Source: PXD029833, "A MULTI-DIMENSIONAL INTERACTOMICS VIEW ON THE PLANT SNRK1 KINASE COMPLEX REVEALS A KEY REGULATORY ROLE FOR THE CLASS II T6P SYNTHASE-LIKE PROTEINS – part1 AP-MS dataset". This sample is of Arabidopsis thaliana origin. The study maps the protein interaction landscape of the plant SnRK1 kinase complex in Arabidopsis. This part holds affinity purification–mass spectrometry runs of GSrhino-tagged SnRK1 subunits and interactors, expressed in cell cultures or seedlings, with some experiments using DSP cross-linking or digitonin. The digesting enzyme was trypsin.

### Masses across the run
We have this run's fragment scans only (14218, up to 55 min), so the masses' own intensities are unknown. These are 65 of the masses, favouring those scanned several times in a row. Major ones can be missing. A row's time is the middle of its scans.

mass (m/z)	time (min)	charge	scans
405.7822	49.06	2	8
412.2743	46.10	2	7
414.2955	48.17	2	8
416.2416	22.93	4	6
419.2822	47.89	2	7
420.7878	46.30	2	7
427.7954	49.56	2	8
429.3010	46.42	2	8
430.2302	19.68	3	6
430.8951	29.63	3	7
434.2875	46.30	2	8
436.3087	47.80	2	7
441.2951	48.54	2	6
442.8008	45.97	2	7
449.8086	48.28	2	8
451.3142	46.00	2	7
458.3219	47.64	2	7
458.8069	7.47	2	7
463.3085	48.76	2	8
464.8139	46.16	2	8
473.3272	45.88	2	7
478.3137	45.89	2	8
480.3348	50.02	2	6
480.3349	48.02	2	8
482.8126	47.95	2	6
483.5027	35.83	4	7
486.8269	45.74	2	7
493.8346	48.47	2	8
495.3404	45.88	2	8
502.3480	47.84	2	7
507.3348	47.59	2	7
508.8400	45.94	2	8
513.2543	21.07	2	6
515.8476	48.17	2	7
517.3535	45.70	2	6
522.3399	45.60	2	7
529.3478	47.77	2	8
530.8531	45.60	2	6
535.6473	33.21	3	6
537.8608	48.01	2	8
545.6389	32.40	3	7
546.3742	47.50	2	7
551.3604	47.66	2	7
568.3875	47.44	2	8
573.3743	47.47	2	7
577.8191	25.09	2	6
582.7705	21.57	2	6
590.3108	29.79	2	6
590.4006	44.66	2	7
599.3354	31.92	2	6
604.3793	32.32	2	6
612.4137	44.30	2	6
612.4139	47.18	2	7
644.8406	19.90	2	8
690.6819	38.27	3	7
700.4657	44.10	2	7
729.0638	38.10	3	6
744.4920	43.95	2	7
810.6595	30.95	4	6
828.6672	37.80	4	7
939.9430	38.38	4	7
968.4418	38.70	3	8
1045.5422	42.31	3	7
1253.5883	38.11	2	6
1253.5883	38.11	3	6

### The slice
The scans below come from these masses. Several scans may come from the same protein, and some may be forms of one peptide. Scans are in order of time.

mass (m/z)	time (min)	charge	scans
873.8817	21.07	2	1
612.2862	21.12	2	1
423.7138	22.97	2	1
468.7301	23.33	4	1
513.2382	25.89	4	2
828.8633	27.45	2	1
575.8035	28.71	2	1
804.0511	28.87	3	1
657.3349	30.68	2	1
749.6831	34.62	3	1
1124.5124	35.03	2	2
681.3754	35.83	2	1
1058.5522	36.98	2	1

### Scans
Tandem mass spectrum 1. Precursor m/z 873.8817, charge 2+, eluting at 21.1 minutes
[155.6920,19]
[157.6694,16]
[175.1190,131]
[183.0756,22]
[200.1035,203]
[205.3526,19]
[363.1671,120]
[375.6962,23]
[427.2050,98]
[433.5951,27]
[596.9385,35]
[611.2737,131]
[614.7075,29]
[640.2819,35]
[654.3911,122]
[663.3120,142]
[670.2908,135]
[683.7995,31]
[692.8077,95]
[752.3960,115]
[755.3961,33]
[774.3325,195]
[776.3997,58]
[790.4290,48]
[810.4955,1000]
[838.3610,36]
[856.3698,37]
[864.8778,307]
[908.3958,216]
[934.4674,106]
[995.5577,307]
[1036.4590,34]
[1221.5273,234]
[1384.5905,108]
Proposed peptides:
1. AQYYGQQHTGGEHDR | 99%
Ions assigned: 175.1190: y1+ | 427.2050: y3+ | 670.2908: y6+ | 908.3958: y8+ | 1036.4590: y9+ | 1221.5273: y11+ | 611.2737: y11++ | 1384.5905: y12+ | 692.8077: y12++ | 774.3325: y13++ | 838.3610: y14++ | 200.1035: b2+ | 363.1671: b3+ | 683.7995: y12-H2O++ | 183.0756: b2-NH3+ | 864.8778: p-H2O++

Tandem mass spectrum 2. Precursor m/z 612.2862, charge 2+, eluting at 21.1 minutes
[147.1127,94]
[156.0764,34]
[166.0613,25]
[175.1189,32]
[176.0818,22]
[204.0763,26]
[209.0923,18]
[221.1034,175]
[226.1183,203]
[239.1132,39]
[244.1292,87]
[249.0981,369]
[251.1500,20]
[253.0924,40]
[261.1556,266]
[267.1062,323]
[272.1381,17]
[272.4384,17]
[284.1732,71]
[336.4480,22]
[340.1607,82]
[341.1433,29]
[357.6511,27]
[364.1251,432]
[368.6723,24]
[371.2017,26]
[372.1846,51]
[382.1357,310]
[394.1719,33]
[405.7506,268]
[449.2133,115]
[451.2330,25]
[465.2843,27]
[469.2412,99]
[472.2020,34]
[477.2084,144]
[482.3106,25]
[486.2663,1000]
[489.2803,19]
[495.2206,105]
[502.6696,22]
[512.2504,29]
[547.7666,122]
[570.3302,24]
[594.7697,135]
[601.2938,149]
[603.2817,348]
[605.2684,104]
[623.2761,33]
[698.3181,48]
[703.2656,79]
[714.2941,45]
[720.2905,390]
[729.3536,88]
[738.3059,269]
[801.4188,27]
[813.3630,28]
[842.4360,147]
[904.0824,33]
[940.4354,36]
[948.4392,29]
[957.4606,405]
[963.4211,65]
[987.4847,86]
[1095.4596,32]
Proposed peptides:
1. EHDLQDPQNK | 99%
Ions assigned: 147.1127: y1+ | 261.1556: y2+ | 486.2663: y4+ | 601.2938: y5+ | 729.3536: y6+ | 842.4360: y7+ | 957.4606: y8+ | 547.7666: y9++ | 267.1062: b2+ | 382.1357: b3+ | 495.2206: b4+ | 623.2761: b5+ | 738.3059: b6+ | 963.4211: b8+ | 244.1292: y2-NH3+ | 371.2017: y3-H2O+ | 372.1846: y3-NH3+ | 469.2412: y4-NH3+ | 940.4354: y8-NH3+ | 249.0981: b2-H2O+ | 364.1251: b3-H2O+ | 477.2084: b4-H2O+ | 605.2684: b5-H2O+ | 720.2905: b6-H2O+ | 239.1132: a2+ | 603.2817: p-H2O++ | 226.1183: PQ internal | 253.0924: HD internal | 340.1607: PQN internal | 341.1433: QDP internal | 472.2020: DLQD internal

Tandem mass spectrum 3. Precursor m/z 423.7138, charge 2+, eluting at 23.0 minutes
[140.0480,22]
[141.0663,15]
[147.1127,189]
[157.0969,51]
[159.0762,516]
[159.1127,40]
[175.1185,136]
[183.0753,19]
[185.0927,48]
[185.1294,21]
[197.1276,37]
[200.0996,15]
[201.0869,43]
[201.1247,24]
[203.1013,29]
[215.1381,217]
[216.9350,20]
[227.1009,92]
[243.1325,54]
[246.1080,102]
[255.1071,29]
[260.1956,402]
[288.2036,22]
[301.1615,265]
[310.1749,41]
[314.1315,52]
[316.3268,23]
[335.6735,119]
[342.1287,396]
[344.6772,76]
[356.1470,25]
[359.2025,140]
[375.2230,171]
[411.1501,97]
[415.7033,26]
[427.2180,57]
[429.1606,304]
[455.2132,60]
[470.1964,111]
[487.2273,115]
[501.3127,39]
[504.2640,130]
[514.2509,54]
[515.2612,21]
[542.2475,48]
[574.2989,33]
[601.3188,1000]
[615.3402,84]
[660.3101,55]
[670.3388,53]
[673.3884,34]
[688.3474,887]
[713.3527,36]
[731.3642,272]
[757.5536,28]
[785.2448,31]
Proposed peptides:
1. SASPEDLK | 99%
Ions assigned: 147.1127: y1+ | 260.1956: y2+ | 375.2230: y3+ | 504.2640: y4+ | 601.3188: y5+ | 301.1615: y5++ | 688.3474: y6+ | 344.6772: y6++ | 159.0762: b2+ | 246.1080: b3+ | 670.3388: y6-H2O+ | 335.6735: y6-H2O++ | 141.0663: b2-H2O+ | 157.0969: SP-CO internal | 185.0927: SP internal | 227.1009: PE internal | 314.1315: SPE internal | 342.1287: PED internal | 429.1606: SPED internal | 455.2132: PEDL internal

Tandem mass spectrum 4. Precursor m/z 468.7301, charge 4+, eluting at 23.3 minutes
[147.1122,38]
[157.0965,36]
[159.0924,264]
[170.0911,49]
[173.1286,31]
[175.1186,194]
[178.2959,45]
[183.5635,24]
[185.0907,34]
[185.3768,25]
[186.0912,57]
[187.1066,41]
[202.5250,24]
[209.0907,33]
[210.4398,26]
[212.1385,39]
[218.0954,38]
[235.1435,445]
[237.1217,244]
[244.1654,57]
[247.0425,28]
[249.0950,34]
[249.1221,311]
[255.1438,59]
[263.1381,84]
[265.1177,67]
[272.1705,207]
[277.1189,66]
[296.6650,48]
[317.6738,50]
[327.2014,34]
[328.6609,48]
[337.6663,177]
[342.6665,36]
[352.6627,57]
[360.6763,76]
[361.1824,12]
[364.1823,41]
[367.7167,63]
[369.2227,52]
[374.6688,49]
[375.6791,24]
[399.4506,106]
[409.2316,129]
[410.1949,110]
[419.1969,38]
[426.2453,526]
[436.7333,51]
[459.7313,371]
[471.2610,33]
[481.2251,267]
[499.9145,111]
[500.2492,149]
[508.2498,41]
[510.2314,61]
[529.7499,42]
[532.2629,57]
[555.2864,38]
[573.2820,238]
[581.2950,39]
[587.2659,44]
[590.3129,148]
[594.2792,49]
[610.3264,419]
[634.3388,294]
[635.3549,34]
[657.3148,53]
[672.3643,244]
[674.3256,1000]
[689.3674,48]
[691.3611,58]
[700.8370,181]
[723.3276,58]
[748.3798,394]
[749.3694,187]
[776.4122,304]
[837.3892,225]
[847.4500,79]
Proposed peptides:
1. FEPPSSNQHVNPQHPR as its M+1 isotope | 99%
Ions assigned: 175.1186: y1+ | 272.1705: y2+ | 409.2316: y3+ | 634.3388: y5+ | 317.6738: y5++ | 748.3798: y6+ | 847.4500: y7+ | 657.3148: y11++ | 700.8370: y12++ | 749.3694: y13++ | 499.9145: y13+++ | 532.2629: y14+++ | 399.4506: y14++++ | 277.1189: b2+ | 255.1438: y2-NH3+ | 723.3276: b13-NH3++ | 249.1221: a2+ | 500.2492: y13+++ iso1

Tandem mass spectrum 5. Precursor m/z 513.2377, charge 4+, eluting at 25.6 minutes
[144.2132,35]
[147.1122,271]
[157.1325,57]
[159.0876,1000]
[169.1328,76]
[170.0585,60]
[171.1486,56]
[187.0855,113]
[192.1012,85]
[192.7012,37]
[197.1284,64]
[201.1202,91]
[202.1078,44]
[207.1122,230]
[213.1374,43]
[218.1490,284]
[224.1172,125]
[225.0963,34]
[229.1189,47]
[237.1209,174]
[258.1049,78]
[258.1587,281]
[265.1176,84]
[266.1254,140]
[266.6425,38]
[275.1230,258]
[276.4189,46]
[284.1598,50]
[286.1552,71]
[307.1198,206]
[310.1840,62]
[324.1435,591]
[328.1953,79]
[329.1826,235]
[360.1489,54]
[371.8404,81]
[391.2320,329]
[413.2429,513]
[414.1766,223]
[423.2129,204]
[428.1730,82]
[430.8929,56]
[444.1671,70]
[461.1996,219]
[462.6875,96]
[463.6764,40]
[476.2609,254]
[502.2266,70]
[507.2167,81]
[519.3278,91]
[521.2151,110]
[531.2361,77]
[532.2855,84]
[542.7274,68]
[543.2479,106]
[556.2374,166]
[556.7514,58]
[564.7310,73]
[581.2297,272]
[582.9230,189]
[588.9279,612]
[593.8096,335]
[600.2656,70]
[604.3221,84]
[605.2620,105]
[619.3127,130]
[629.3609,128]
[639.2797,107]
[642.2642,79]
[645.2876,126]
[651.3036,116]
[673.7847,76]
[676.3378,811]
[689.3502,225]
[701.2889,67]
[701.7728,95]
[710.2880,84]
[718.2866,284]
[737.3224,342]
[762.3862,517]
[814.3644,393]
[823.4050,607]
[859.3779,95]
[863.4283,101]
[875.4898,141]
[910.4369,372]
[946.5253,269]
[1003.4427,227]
Proposed peptides:
1. VWHHQEADHSFGSWQAK | 99%
Ions assigned: 147.1122: y1+ | 218.1490: y2+ | 532.2855: y4+ | 266.6425: y4++ | 619.3127: y5+ | 676.3378: y6+ | 823.4050: y7+ | 910.4369: y8+ | 814.3644: y14++ | 543.2479: y14+++ | 588.9279: y15+++ | 286.1552: b2+ | 423.2129: b3+ | 1003.4427: b8+ | 502.2266: b8++ | 201.1202: y2-NH3+ | 328.1953: y3-H2O+ | 329.1826: y3-NH3+ | 737.3224: y13-NH3++ | 605.2620: b10-H2O++ | 258.1587: a2+ | 444.1671: QEAD internal | 461.1996: WHH internal

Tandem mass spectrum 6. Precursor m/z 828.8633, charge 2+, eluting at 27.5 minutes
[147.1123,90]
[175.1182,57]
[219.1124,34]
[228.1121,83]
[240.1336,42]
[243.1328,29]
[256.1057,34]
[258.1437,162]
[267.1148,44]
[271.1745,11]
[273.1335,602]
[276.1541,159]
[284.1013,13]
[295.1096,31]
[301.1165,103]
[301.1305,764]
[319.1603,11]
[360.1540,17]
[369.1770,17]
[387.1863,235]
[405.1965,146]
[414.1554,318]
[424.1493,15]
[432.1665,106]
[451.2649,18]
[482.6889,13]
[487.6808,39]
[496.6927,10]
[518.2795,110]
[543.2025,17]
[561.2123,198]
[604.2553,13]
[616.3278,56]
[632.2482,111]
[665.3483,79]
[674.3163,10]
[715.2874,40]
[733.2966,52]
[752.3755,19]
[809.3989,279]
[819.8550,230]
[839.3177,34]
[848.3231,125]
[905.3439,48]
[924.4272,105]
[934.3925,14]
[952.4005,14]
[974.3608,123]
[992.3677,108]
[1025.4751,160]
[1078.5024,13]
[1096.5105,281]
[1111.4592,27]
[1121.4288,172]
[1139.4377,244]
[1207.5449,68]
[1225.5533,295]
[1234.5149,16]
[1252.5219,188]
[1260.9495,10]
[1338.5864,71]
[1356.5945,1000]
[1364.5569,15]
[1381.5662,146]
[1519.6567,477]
Proposed peptides:
1. HYMEATDGSFIEEK | 99%
Ions assigned: 147.1123: y1+ | 276.1541: y2+ | 405.1965: y3+ | 518.2795: y4+ | 665.3483: y5+ | 752.3755: y6+ | 809.3989: y7+ | 924.4272: y8+ | 1025.4751: y9+ | 1096.5105: y10+ | 1225.5533: y11+ | 1356.5945: y12+ | 1519.6567: y13+ | 301.1305: b2+ | 432.1665: b3+ | 561.2123: b4+ | 632.2482: b5+ | 733.2966: b6+ | 848.3231: b7+ | 905.3439: b8+ | 992.3677: b9+ | 496.6927: b9++ | 1139.4377: b10+ | 1252.5219: b11+ | 1381.5662: b12+ | 258.1437: y2-H2O+ | 387.1863: y3-H2O+ | 1078.5024: y10-H2O+ | 1207.5449: y11-H2O+ | 1338.5864: y12-H2O+ | 414.1554: b3-H2O+ | 543.2025: b4-H2O+ | 715.2874: b6-H2O+ | 974.3608: b9-H2O+ | 487.6808: b9-H2O++ | 1121.4288: b10-H2O+ | 1234.5149: b11-H2O+ | 273.1335: a2+ | 604.2553: a5+ | 819.8550: p-H2O++ | 243.1328: IE internal | 267.1148: YM-CO internal | 295.1096: YM internal | 424.1493: YME internal

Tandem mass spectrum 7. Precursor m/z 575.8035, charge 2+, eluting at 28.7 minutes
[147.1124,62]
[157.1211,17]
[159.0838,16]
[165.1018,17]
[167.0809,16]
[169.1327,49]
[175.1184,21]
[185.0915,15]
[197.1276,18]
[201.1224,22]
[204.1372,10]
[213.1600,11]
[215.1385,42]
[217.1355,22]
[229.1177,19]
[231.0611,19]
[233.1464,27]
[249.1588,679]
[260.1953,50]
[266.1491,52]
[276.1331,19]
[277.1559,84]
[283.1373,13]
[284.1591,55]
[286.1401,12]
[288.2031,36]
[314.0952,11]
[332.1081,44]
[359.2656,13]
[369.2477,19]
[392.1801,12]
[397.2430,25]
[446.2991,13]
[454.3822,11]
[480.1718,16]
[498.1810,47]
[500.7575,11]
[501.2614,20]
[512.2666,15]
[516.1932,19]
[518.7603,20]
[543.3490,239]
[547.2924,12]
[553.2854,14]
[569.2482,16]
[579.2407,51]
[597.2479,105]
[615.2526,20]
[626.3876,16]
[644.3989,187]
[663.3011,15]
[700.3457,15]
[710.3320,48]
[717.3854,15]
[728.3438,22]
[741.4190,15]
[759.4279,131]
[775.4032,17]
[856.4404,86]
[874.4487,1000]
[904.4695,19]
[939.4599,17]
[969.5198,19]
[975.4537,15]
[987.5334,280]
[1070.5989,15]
Proposed peptides:
1. YLDDTPSVIK | 99%
Ions assigned: 147.1124: y1+ | 260.1953: y2+ | 359.2656: y3+ | 446.2991: y4+ | 543.3490: y5+ | 644.3989: y6+ | 759.4279: y7+ | 874.4487: y8+ | 987.5334: y9+ | 277.1559: b2+ | 392.1801: b3+ | 626.3876: y6-H2O+ | 741.4190: y7-H2O+ | 856.4404: y8-H2O+ | 969.5198: y9-H2O+ | 249.1588: a2+ | 167.0809: PS-H2O internal | 185.0915: PS internal | 201.1224: LD-CO internal | 213.1600: VI internal | 229.1177: LD internal | 231.0611: DD internal | 266.1491: PSV-H2O internal | 284.1591: PSV internal | 286.1401: TPS internal | 314.0952: DDT-H2O internal | 332.1081: DDT internal | 397.2430: PSVI internal

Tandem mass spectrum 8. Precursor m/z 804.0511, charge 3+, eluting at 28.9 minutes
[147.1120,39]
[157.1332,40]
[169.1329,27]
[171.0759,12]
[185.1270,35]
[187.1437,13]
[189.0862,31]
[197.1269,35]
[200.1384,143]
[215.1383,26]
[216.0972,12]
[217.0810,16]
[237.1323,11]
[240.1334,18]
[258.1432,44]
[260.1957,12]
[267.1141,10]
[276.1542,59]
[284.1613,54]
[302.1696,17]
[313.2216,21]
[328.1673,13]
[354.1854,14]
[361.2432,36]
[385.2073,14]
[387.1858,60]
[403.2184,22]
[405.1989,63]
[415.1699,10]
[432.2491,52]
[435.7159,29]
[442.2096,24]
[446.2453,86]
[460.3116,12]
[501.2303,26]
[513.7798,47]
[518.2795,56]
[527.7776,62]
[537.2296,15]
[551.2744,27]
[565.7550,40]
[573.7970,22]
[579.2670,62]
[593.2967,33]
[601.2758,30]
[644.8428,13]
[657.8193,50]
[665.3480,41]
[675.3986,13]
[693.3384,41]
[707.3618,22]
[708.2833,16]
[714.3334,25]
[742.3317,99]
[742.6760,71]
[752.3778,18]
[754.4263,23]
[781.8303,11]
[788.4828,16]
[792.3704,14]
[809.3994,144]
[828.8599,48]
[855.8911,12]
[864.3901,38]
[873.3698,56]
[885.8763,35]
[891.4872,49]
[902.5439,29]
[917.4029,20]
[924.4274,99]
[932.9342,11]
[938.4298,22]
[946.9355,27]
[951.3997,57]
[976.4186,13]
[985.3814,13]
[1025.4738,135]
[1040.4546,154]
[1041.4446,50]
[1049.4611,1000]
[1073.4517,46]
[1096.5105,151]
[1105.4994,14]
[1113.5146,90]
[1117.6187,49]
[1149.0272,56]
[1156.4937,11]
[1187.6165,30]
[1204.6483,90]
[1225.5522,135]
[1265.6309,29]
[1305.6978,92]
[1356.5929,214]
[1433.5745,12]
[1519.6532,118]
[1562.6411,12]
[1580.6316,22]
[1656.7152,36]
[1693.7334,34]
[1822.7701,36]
Against scan 6, this peptide measures about 753.42 Da heavier. The peaks in common include scan 6's y6+, y7+, y8+, y9+, y10+, y11+, y12+ and y13+.
Proposed peptides:
1. IAKPVMNHYMEATDGSFIEEK | 99%
Ions assigned: 147.1120: y1+ | 276.1542: y2+ | 405.1989: y3+ | 518.2795: y4+ | 665.3480: y5+ | 752.3778: y6+ | 809.3994: y7+ | 924.4274: y8+ | 1025.4738: y9+ | 1096.5105: y10+ | 1225.5522: y11+ | 1356.5929: y12+ | 1519.6532: y13+ | 1656.7152: y14+ | 828.8599: y14++ | 885.8763: y15++ | 951.3997: y16++ | 1049.4611: y18++ | 1113.5146: y19++ | 742.6760: y19+++ | 1149.0272: y20++ | 185.1270: b2+ | 313.2216: b3+ | 754.4263: b7+ | 891.4872: b8+ | 446.2453: b8++ | 527.7776: b9++ | 593.2967: b10++ | 657.8193: b11++ | 693.3384: b12++ | 946.9355: b17++ | 258.1432: y2-H2O+ | 387.1858: y3-H2O+ | 792.3704: y7-NH3+ | 1040.4546: y18-H2O++ | 197.1269: b4-NH3++ | 864.3901: b16-H2O++ | 157.1332: a2+ | 189.0862: TD-CO internal | 200.1384: AK internal | 217.0810: TD internal | 328.1673: PVM internal | 415.1699: NHY internal | 442.2096: PVMN internal | 579.2670: PVMNH internal | 742.3317: PVMNHY internal

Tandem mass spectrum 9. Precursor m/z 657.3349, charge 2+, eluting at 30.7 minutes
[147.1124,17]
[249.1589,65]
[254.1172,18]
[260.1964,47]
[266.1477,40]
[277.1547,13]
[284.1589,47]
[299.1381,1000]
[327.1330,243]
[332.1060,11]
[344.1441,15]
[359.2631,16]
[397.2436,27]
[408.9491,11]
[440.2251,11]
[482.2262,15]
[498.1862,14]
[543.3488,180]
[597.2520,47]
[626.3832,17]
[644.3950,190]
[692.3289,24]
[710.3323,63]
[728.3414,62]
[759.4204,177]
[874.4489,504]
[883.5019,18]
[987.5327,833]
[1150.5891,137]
Against scan 7, the neutral mass is about 163.06 Da heavier. Shared peaks include scan 7's y1+, y2+, y3+, y5+, y6+, y7+, y8+ and y9+.
Proposed peptides:
1. YYLDDTPSVIK | 99%
Ions assigned: 147.1124: y1+ | 260.1964: y2+ | 359.2631: y3+ | 543.3488: y5+ | 644.3950: y6+ | 759.4204: y7+ | 874.4489: y8+ | 987.5327: y9+ | 1150.5891: y10+ | 327.1330: b2+ | 626.3832: y6-H2O+ | 299.1381: a2+ | 249.1589: YL-CO internal | 266.1477: PSV-H2O internal | 277.1547: YL internal | 284.1589: PSV internal | 332.1060: DDT internal | 344.1441: LDD internal | 397.2436: PSVI internal

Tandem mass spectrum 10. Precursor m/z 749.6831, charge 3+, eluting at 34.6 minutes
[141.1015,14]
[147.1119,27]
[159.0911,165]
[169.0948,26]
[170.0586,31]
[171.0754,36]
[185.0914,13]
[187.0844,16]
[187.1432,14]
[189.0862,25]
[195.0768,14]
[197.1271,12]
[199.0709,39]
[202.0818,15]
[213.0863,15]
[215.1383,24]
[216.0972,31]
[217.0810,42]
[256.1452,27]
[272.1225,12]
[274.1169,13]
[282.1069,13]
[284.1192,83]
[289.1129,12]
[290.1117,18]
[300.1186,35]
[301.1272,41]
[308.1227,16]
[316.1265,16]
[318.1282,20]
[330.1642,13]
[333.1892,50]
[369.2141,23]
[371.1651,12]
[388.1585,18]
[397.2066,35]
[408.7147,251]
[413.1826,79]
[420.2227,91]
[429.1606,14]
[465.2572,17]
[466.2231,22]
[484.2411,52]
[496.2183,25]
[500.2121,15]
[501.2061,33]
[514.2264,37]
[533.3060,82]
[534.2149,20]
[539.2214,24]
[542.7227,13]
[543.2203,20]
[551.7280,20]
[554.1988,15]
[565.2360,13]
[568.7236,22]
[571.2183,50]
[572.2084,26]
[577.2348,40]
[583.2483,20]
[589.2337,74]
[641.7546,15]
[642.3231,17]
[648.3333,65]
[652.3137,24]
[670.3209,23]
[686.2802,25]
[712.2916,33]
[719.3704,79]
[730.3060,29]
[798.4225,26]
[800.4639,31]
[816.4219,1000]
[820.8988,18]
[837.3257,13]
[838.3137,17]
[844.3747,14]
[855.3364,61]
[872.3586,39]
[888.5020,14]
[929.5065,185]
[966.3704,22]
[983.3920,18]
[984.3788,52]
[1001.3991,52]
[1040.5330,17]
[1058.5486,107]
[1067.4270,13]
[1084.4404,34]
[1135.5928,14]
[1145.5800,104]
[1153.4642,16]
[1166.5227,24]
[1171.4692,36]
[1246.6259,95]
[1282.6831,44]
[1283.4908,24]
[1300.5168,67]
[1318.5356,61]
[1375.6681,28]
Proposed peptides:
1. WNSNSPWETSELPADLSWK | 99%
Ions assigned: 147.1119: y1+ | 333.1892: y2+ | 420.2227: y3+ | 533.3060: y4+ | 648.3333: y5+ | 719.3704: y6+ | 816.4219: y7+ | 408.7147: y7++ | 929.5065: y8+ | 465.2572: y8++ | 1058.5486: y9+ | 1145.5800: y10+ | 1246.6259: y11+ | 1375.6681: y12+ | 301.1272: b2+ | 388.1585: b3+ | 589.2337: b5+ | 686.2802: b6+ | 872.3586: b7+ | 1001.3991: b8+ | 1318.5356: b11+ | 1040.5330: y9-H2O+ | 820.8988: y14-H2O++ | 571.2183: b5-H2O+ | 572.2084: b5-NH3+ | 855.3364: b7-NH3+ | 983.3920: b8-H2O+ | 984.3788: b8-NH3+ | 1084.4404: b9-H2O+ | 1171.4692: b10-H2O+ | 1300.5168: b11-H2O+ | 844.3747: a7+ | 141.1015: PA-CO internal | 169.0948: PA internal | 171.0754: TS-H2O internal | 185.0914: SP internal | 189.0862: TS internal | 199.0709: SE-H2O internal | 202.0818: NS internal | 217.0810: SE internal | 274.1169: SW internal | 289.1129: SNS internal | 300.1186: ETS-H2O internal | 316.1265: WE internal | 318.1282: ETS internal | 330.1642: SEL internal | 397.2066: LPAD internal | 413.1826: PWE internal | 484.2411: PADLS internal | 500.2121: SPWE internal | 514.2264: PWET internal | 670.3209: PADLSW internal | 730.3060: PWETSE internal | 159.0911: imm. W

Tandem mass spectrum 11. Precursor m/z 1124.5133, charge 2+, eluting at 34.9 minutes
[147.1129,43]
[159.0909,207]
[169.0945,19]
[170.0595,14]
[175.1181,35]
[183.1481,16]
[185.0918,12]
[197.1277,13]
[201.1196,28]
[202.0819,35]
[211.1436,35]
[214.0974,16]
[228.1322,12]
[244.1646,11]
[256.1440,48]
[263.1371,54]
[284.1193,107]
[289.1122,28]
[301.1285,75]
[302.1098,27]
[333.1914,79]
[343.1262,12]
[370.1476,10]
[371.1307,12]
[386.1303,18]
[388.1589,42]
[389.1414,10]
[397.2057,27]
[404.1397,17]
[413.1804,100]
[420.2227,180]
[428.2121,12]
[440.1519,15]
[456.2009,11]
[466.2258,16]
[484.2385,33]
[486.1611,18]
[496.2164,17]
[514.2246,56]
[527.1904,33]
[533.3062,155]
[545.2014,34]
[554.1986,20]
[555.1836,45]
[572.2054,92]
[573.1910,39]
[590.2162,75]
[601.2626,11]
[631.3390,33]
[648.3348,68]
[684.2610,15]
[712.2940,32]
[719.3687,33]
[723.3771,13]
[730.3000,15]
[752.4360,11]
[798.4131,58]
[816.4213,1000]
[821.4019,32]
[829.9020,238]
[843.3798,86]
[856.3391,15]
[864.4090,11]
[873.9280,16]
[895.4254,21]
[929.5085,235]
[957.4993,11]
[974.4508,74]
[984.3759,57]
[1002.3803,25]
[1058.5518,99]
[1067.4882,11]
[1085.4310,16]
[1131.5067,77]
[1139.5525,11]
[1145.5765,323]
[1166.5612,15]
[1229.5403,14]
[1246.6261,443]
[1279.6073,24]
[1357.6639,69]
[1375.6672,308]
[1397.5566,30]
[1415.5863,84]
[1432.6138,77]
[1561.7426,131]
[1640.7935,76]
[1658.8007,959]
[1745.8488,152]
Relative to scan 10, this peptide measures about 0.98 Da heavier. The peaks in common include that scan's y5+, y6+, y7+, y8+, y9+, y10+, y11+ and y12+. Moved by the same mass: that scan's b5+ to 590.2162, b8+ to 1002.3803.
Proposed peptides:
1. WNSN(deam)SPWETSELPADLSWK | 95%
Ions assigned: 147.1129: y1+ | 333.1914: y2+ | 420.2227: y3+ | 533.3062: y4+ | 648.3348: y5+ | 719.3687: y6+ | 816.4213: y7+ | 929.5085: y8+ | 1058.5518: y9+ | 1145.5765: y10+ | 1246.6261: y11+ | 1375.6672: y12+ | 1561.7426: y13+ | 1658.8007: y14+ | 829.9020: y14++ | 1745.8488: y15+ | 974.4508: y17++ | 301.1285: b2+ | 388.1589: b3+ | 590.2162: b5+ | 1002.3803: b8+ | 1432.6138: b12+ | 798.4131: y7-H2O+ | 1357.6639: y12-H2O+ | 1640.7935: y14-H2O+ | 821.4019: y14-NH3++ | 864.4090: y15-H2O++ | 370.1476: b3-H2O+ | 371.1307: b3-NH3+ | 486.1611: b4-NH3+ | 572.2054: b5-H2O+ | 573.1910: b5-NH3+ | 984.3759: b8-H2O+ | 1085.4310: b9-H2O+ | 1415.5863: b12-NH3+ | 183.1481: LP-CO internal | 185.0918: SP internal | 202.0819: NS internal | 211.1436: LP internal | 397.2057: LPAD internal | 404.1397: NSN(deam)S internal | 413.1804: PWE internal | 484.2385: PADLS internal | 514.2246: PWET internal | 601.2626: PWETS internal | 730.3000: PWETSE internal | 159.0909: imm. W

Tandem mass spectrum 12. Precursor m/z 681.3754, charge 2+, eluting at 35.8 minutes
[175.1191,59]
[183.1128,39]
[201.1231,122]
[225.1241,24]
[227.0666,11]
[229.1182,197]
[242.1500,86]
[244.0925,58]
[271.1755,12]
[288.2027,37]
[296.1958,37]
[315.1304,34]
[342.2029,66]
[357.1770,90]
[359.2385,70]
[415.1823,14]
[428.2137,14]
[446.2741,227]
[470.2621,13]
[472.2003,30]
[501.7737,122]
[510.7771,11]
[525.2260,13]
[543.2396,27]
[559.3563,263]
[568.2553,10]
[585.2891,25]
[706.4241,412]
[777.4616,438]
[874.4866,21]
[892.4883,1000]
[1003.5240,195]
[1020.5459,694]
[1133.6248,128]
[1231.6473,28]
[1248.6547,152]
Proposed peptides:
1. EVLAGDVKIFDR | 75%
2. another sequence or form | 25%
Ions assigned: 175.1191: y1+ | 777.4616: y6+ | 892.4883: y7+ | 1020.5459: y9+ | 510.7771: y9++ | 1133.6248: y10+ | 229.1182: b2+ | 342.2029: b3+ | 470.2621: b5+ | 585.2891: b6+ | 1003.5240: y9-NH3+ | 501.7737: y9-H2O++ | 201.1231: a2+ | 242.1500: LAG internal | 244.0925: AGD internal | 357.1770: LAGD internal

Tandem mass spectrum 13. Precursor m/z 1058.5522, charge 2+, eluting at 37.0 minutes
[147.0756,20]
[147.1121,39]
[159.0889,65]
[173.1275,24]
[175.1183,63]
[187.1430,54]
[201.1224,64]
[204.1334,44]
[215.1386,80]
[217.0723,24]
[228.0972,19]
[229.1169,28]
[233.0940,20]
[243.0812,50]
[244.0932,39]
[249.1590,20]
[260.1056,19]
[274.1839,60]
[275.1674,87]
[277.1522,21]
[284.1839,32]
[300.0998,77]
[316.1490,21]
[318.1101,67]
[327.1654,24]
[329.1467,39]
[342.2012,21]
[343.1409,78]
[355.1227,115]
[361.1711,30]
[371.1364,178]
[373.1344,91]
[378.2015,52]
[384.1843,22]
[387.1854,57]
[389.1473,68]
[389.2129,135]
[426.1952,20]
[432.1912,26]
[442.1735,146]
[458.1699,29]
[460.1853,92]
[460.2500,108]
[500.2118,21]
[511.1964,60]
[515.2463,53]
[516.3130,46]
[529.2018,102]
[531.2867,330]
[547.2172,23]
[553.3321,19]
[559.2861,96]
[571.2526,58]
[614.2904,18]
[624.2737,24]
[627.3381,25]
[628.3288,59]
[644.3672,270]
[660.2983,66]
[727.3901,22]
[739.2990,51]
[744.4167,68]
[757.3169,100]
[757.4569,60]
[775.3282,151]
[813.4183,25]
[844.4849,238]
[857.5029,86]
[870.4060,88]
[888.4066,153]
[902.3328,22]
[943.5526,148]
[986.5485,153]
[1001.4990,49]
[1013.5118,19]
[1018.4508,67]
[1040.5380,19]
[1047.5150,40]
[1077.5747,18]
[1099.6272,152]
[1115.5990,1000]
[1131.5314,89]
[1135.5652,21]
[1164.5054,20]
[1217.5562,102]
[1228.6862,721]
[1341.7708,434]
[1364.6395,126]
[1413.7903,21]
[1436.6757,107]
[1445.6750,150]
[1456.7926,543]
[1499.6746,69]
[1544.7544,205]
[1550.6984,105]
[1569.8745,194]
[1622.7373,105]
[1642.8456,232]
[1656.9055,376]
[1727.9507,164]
Proposed peptides:
1. EMGAASLDILGDVSIIAANAGK | 99%
Ions assigned: 147.1121: y1+ | 204.1334: y2+ | 275.1674: y3+ | 389.2129: y4+ | 460.2500: y5+ | 531.2867: y6+ | 644.3672: y7+ | 757.4569: y8+ | 844.4849: y9+ | 943.5526: y10+ | 1115.5990: y12+ | 1228.6862: y13+ | 1341.7708: y14+ | 1456.7926: y15+ | 1569.8745: y16+ | 1656.9055: y17+ | 1727.9507: y18+ | 318.1101: b3+ | 389.1473: b4+ | 460.1853: b5+ | 547.2172: b6+ | 660.2983: b7+ | 775.3282: b8+ | 888.4066: b9+ | 1001.4990: b10+ | 627.3381: y7-NH3+ | 243.0812: b2-H2O+ | 300.0998: b3-H2O+ | 371.1364: b4-H2O+ | 442.1735: b5-H2O+ | 529.2018: b6-H2O+ | 757.3169: b8-H2O+ | 870.4060: b9-H2O+ | 233.0940: a2+ | 432.1912: a5+ | 173.1275: SL-CO internal | 201.1224: SL internal | 229.1169: LD internal | 260.1056: MGA internal | 316.1490: SLD internal | 342.2012: LDI internal | 387.1854: ASLD internal
Another precursor seems to contribute: EDQVDDAELLELVELEVR, 2+, precursor 1057.53. Ions: 175.1183: y1+ | 274.1839: y2+ | 373.1344: b3+ | 516.3130: y4+ | 744.4167: y6+ | 857.5029: y7+ | 902.3328: b8+ | 986.5485: y8+ | 1099.6272: y9+ | 1642.8456: y14+

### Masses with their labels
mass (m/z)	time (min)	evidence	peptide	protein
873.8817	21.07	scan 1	AQYYGQQHTGGEHDR	At4g25140
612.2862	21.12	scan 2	EHDLQDPQNK	DM2 domain-containing protein (A0A5S9WY68)
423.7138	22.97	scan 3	SASPEDLK	ATJ3
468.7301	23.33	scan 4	FEPPSSNQHVNPQHPR as its M+1 isotope	a variant or close relative of IF3-1
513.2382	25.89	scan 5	VWHHQEADHSFGSWQAK	TPS11
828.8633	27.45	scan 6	HYMEATDGSFIEEK	TPS11
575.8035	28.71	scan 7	YLDDTPSVIK	TPS11
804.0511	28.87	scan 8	IAKPVMNHYMEATDGSFIEEK	TPS11
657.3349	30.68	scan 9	YYLDDTPSVIK	TPS11
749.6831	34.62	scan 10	WNSNSPWETSELPADLSWK	TPS11
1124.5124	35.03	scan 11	WNSN(deam)SPWETSELPADLSWK	TPS11
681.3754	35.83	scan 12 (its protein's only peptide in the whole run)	EVLAGDVKIFDR (uncertain)	hypothetical protein (A0A7G2FCY5), if the peptide is right (rests on one peptide)
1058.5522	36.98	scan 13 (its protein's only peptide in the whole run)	EMGAASLDILGDVSIIAANAGK	Uncharacterized protein T25B15_20 (Q9FT57) (rests on one peptide)

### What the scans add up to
- Scans 5, 6, 7, 8, 9, 10 and 11: 6 peptides of Probable alpha,alpha-trehalose-phosphate synthase [UDP-forming] 11 (TPS11, Q9ZV48). These scans cover residues 656-674, 676-696, 701-717 and 816-826 of its 862 residues.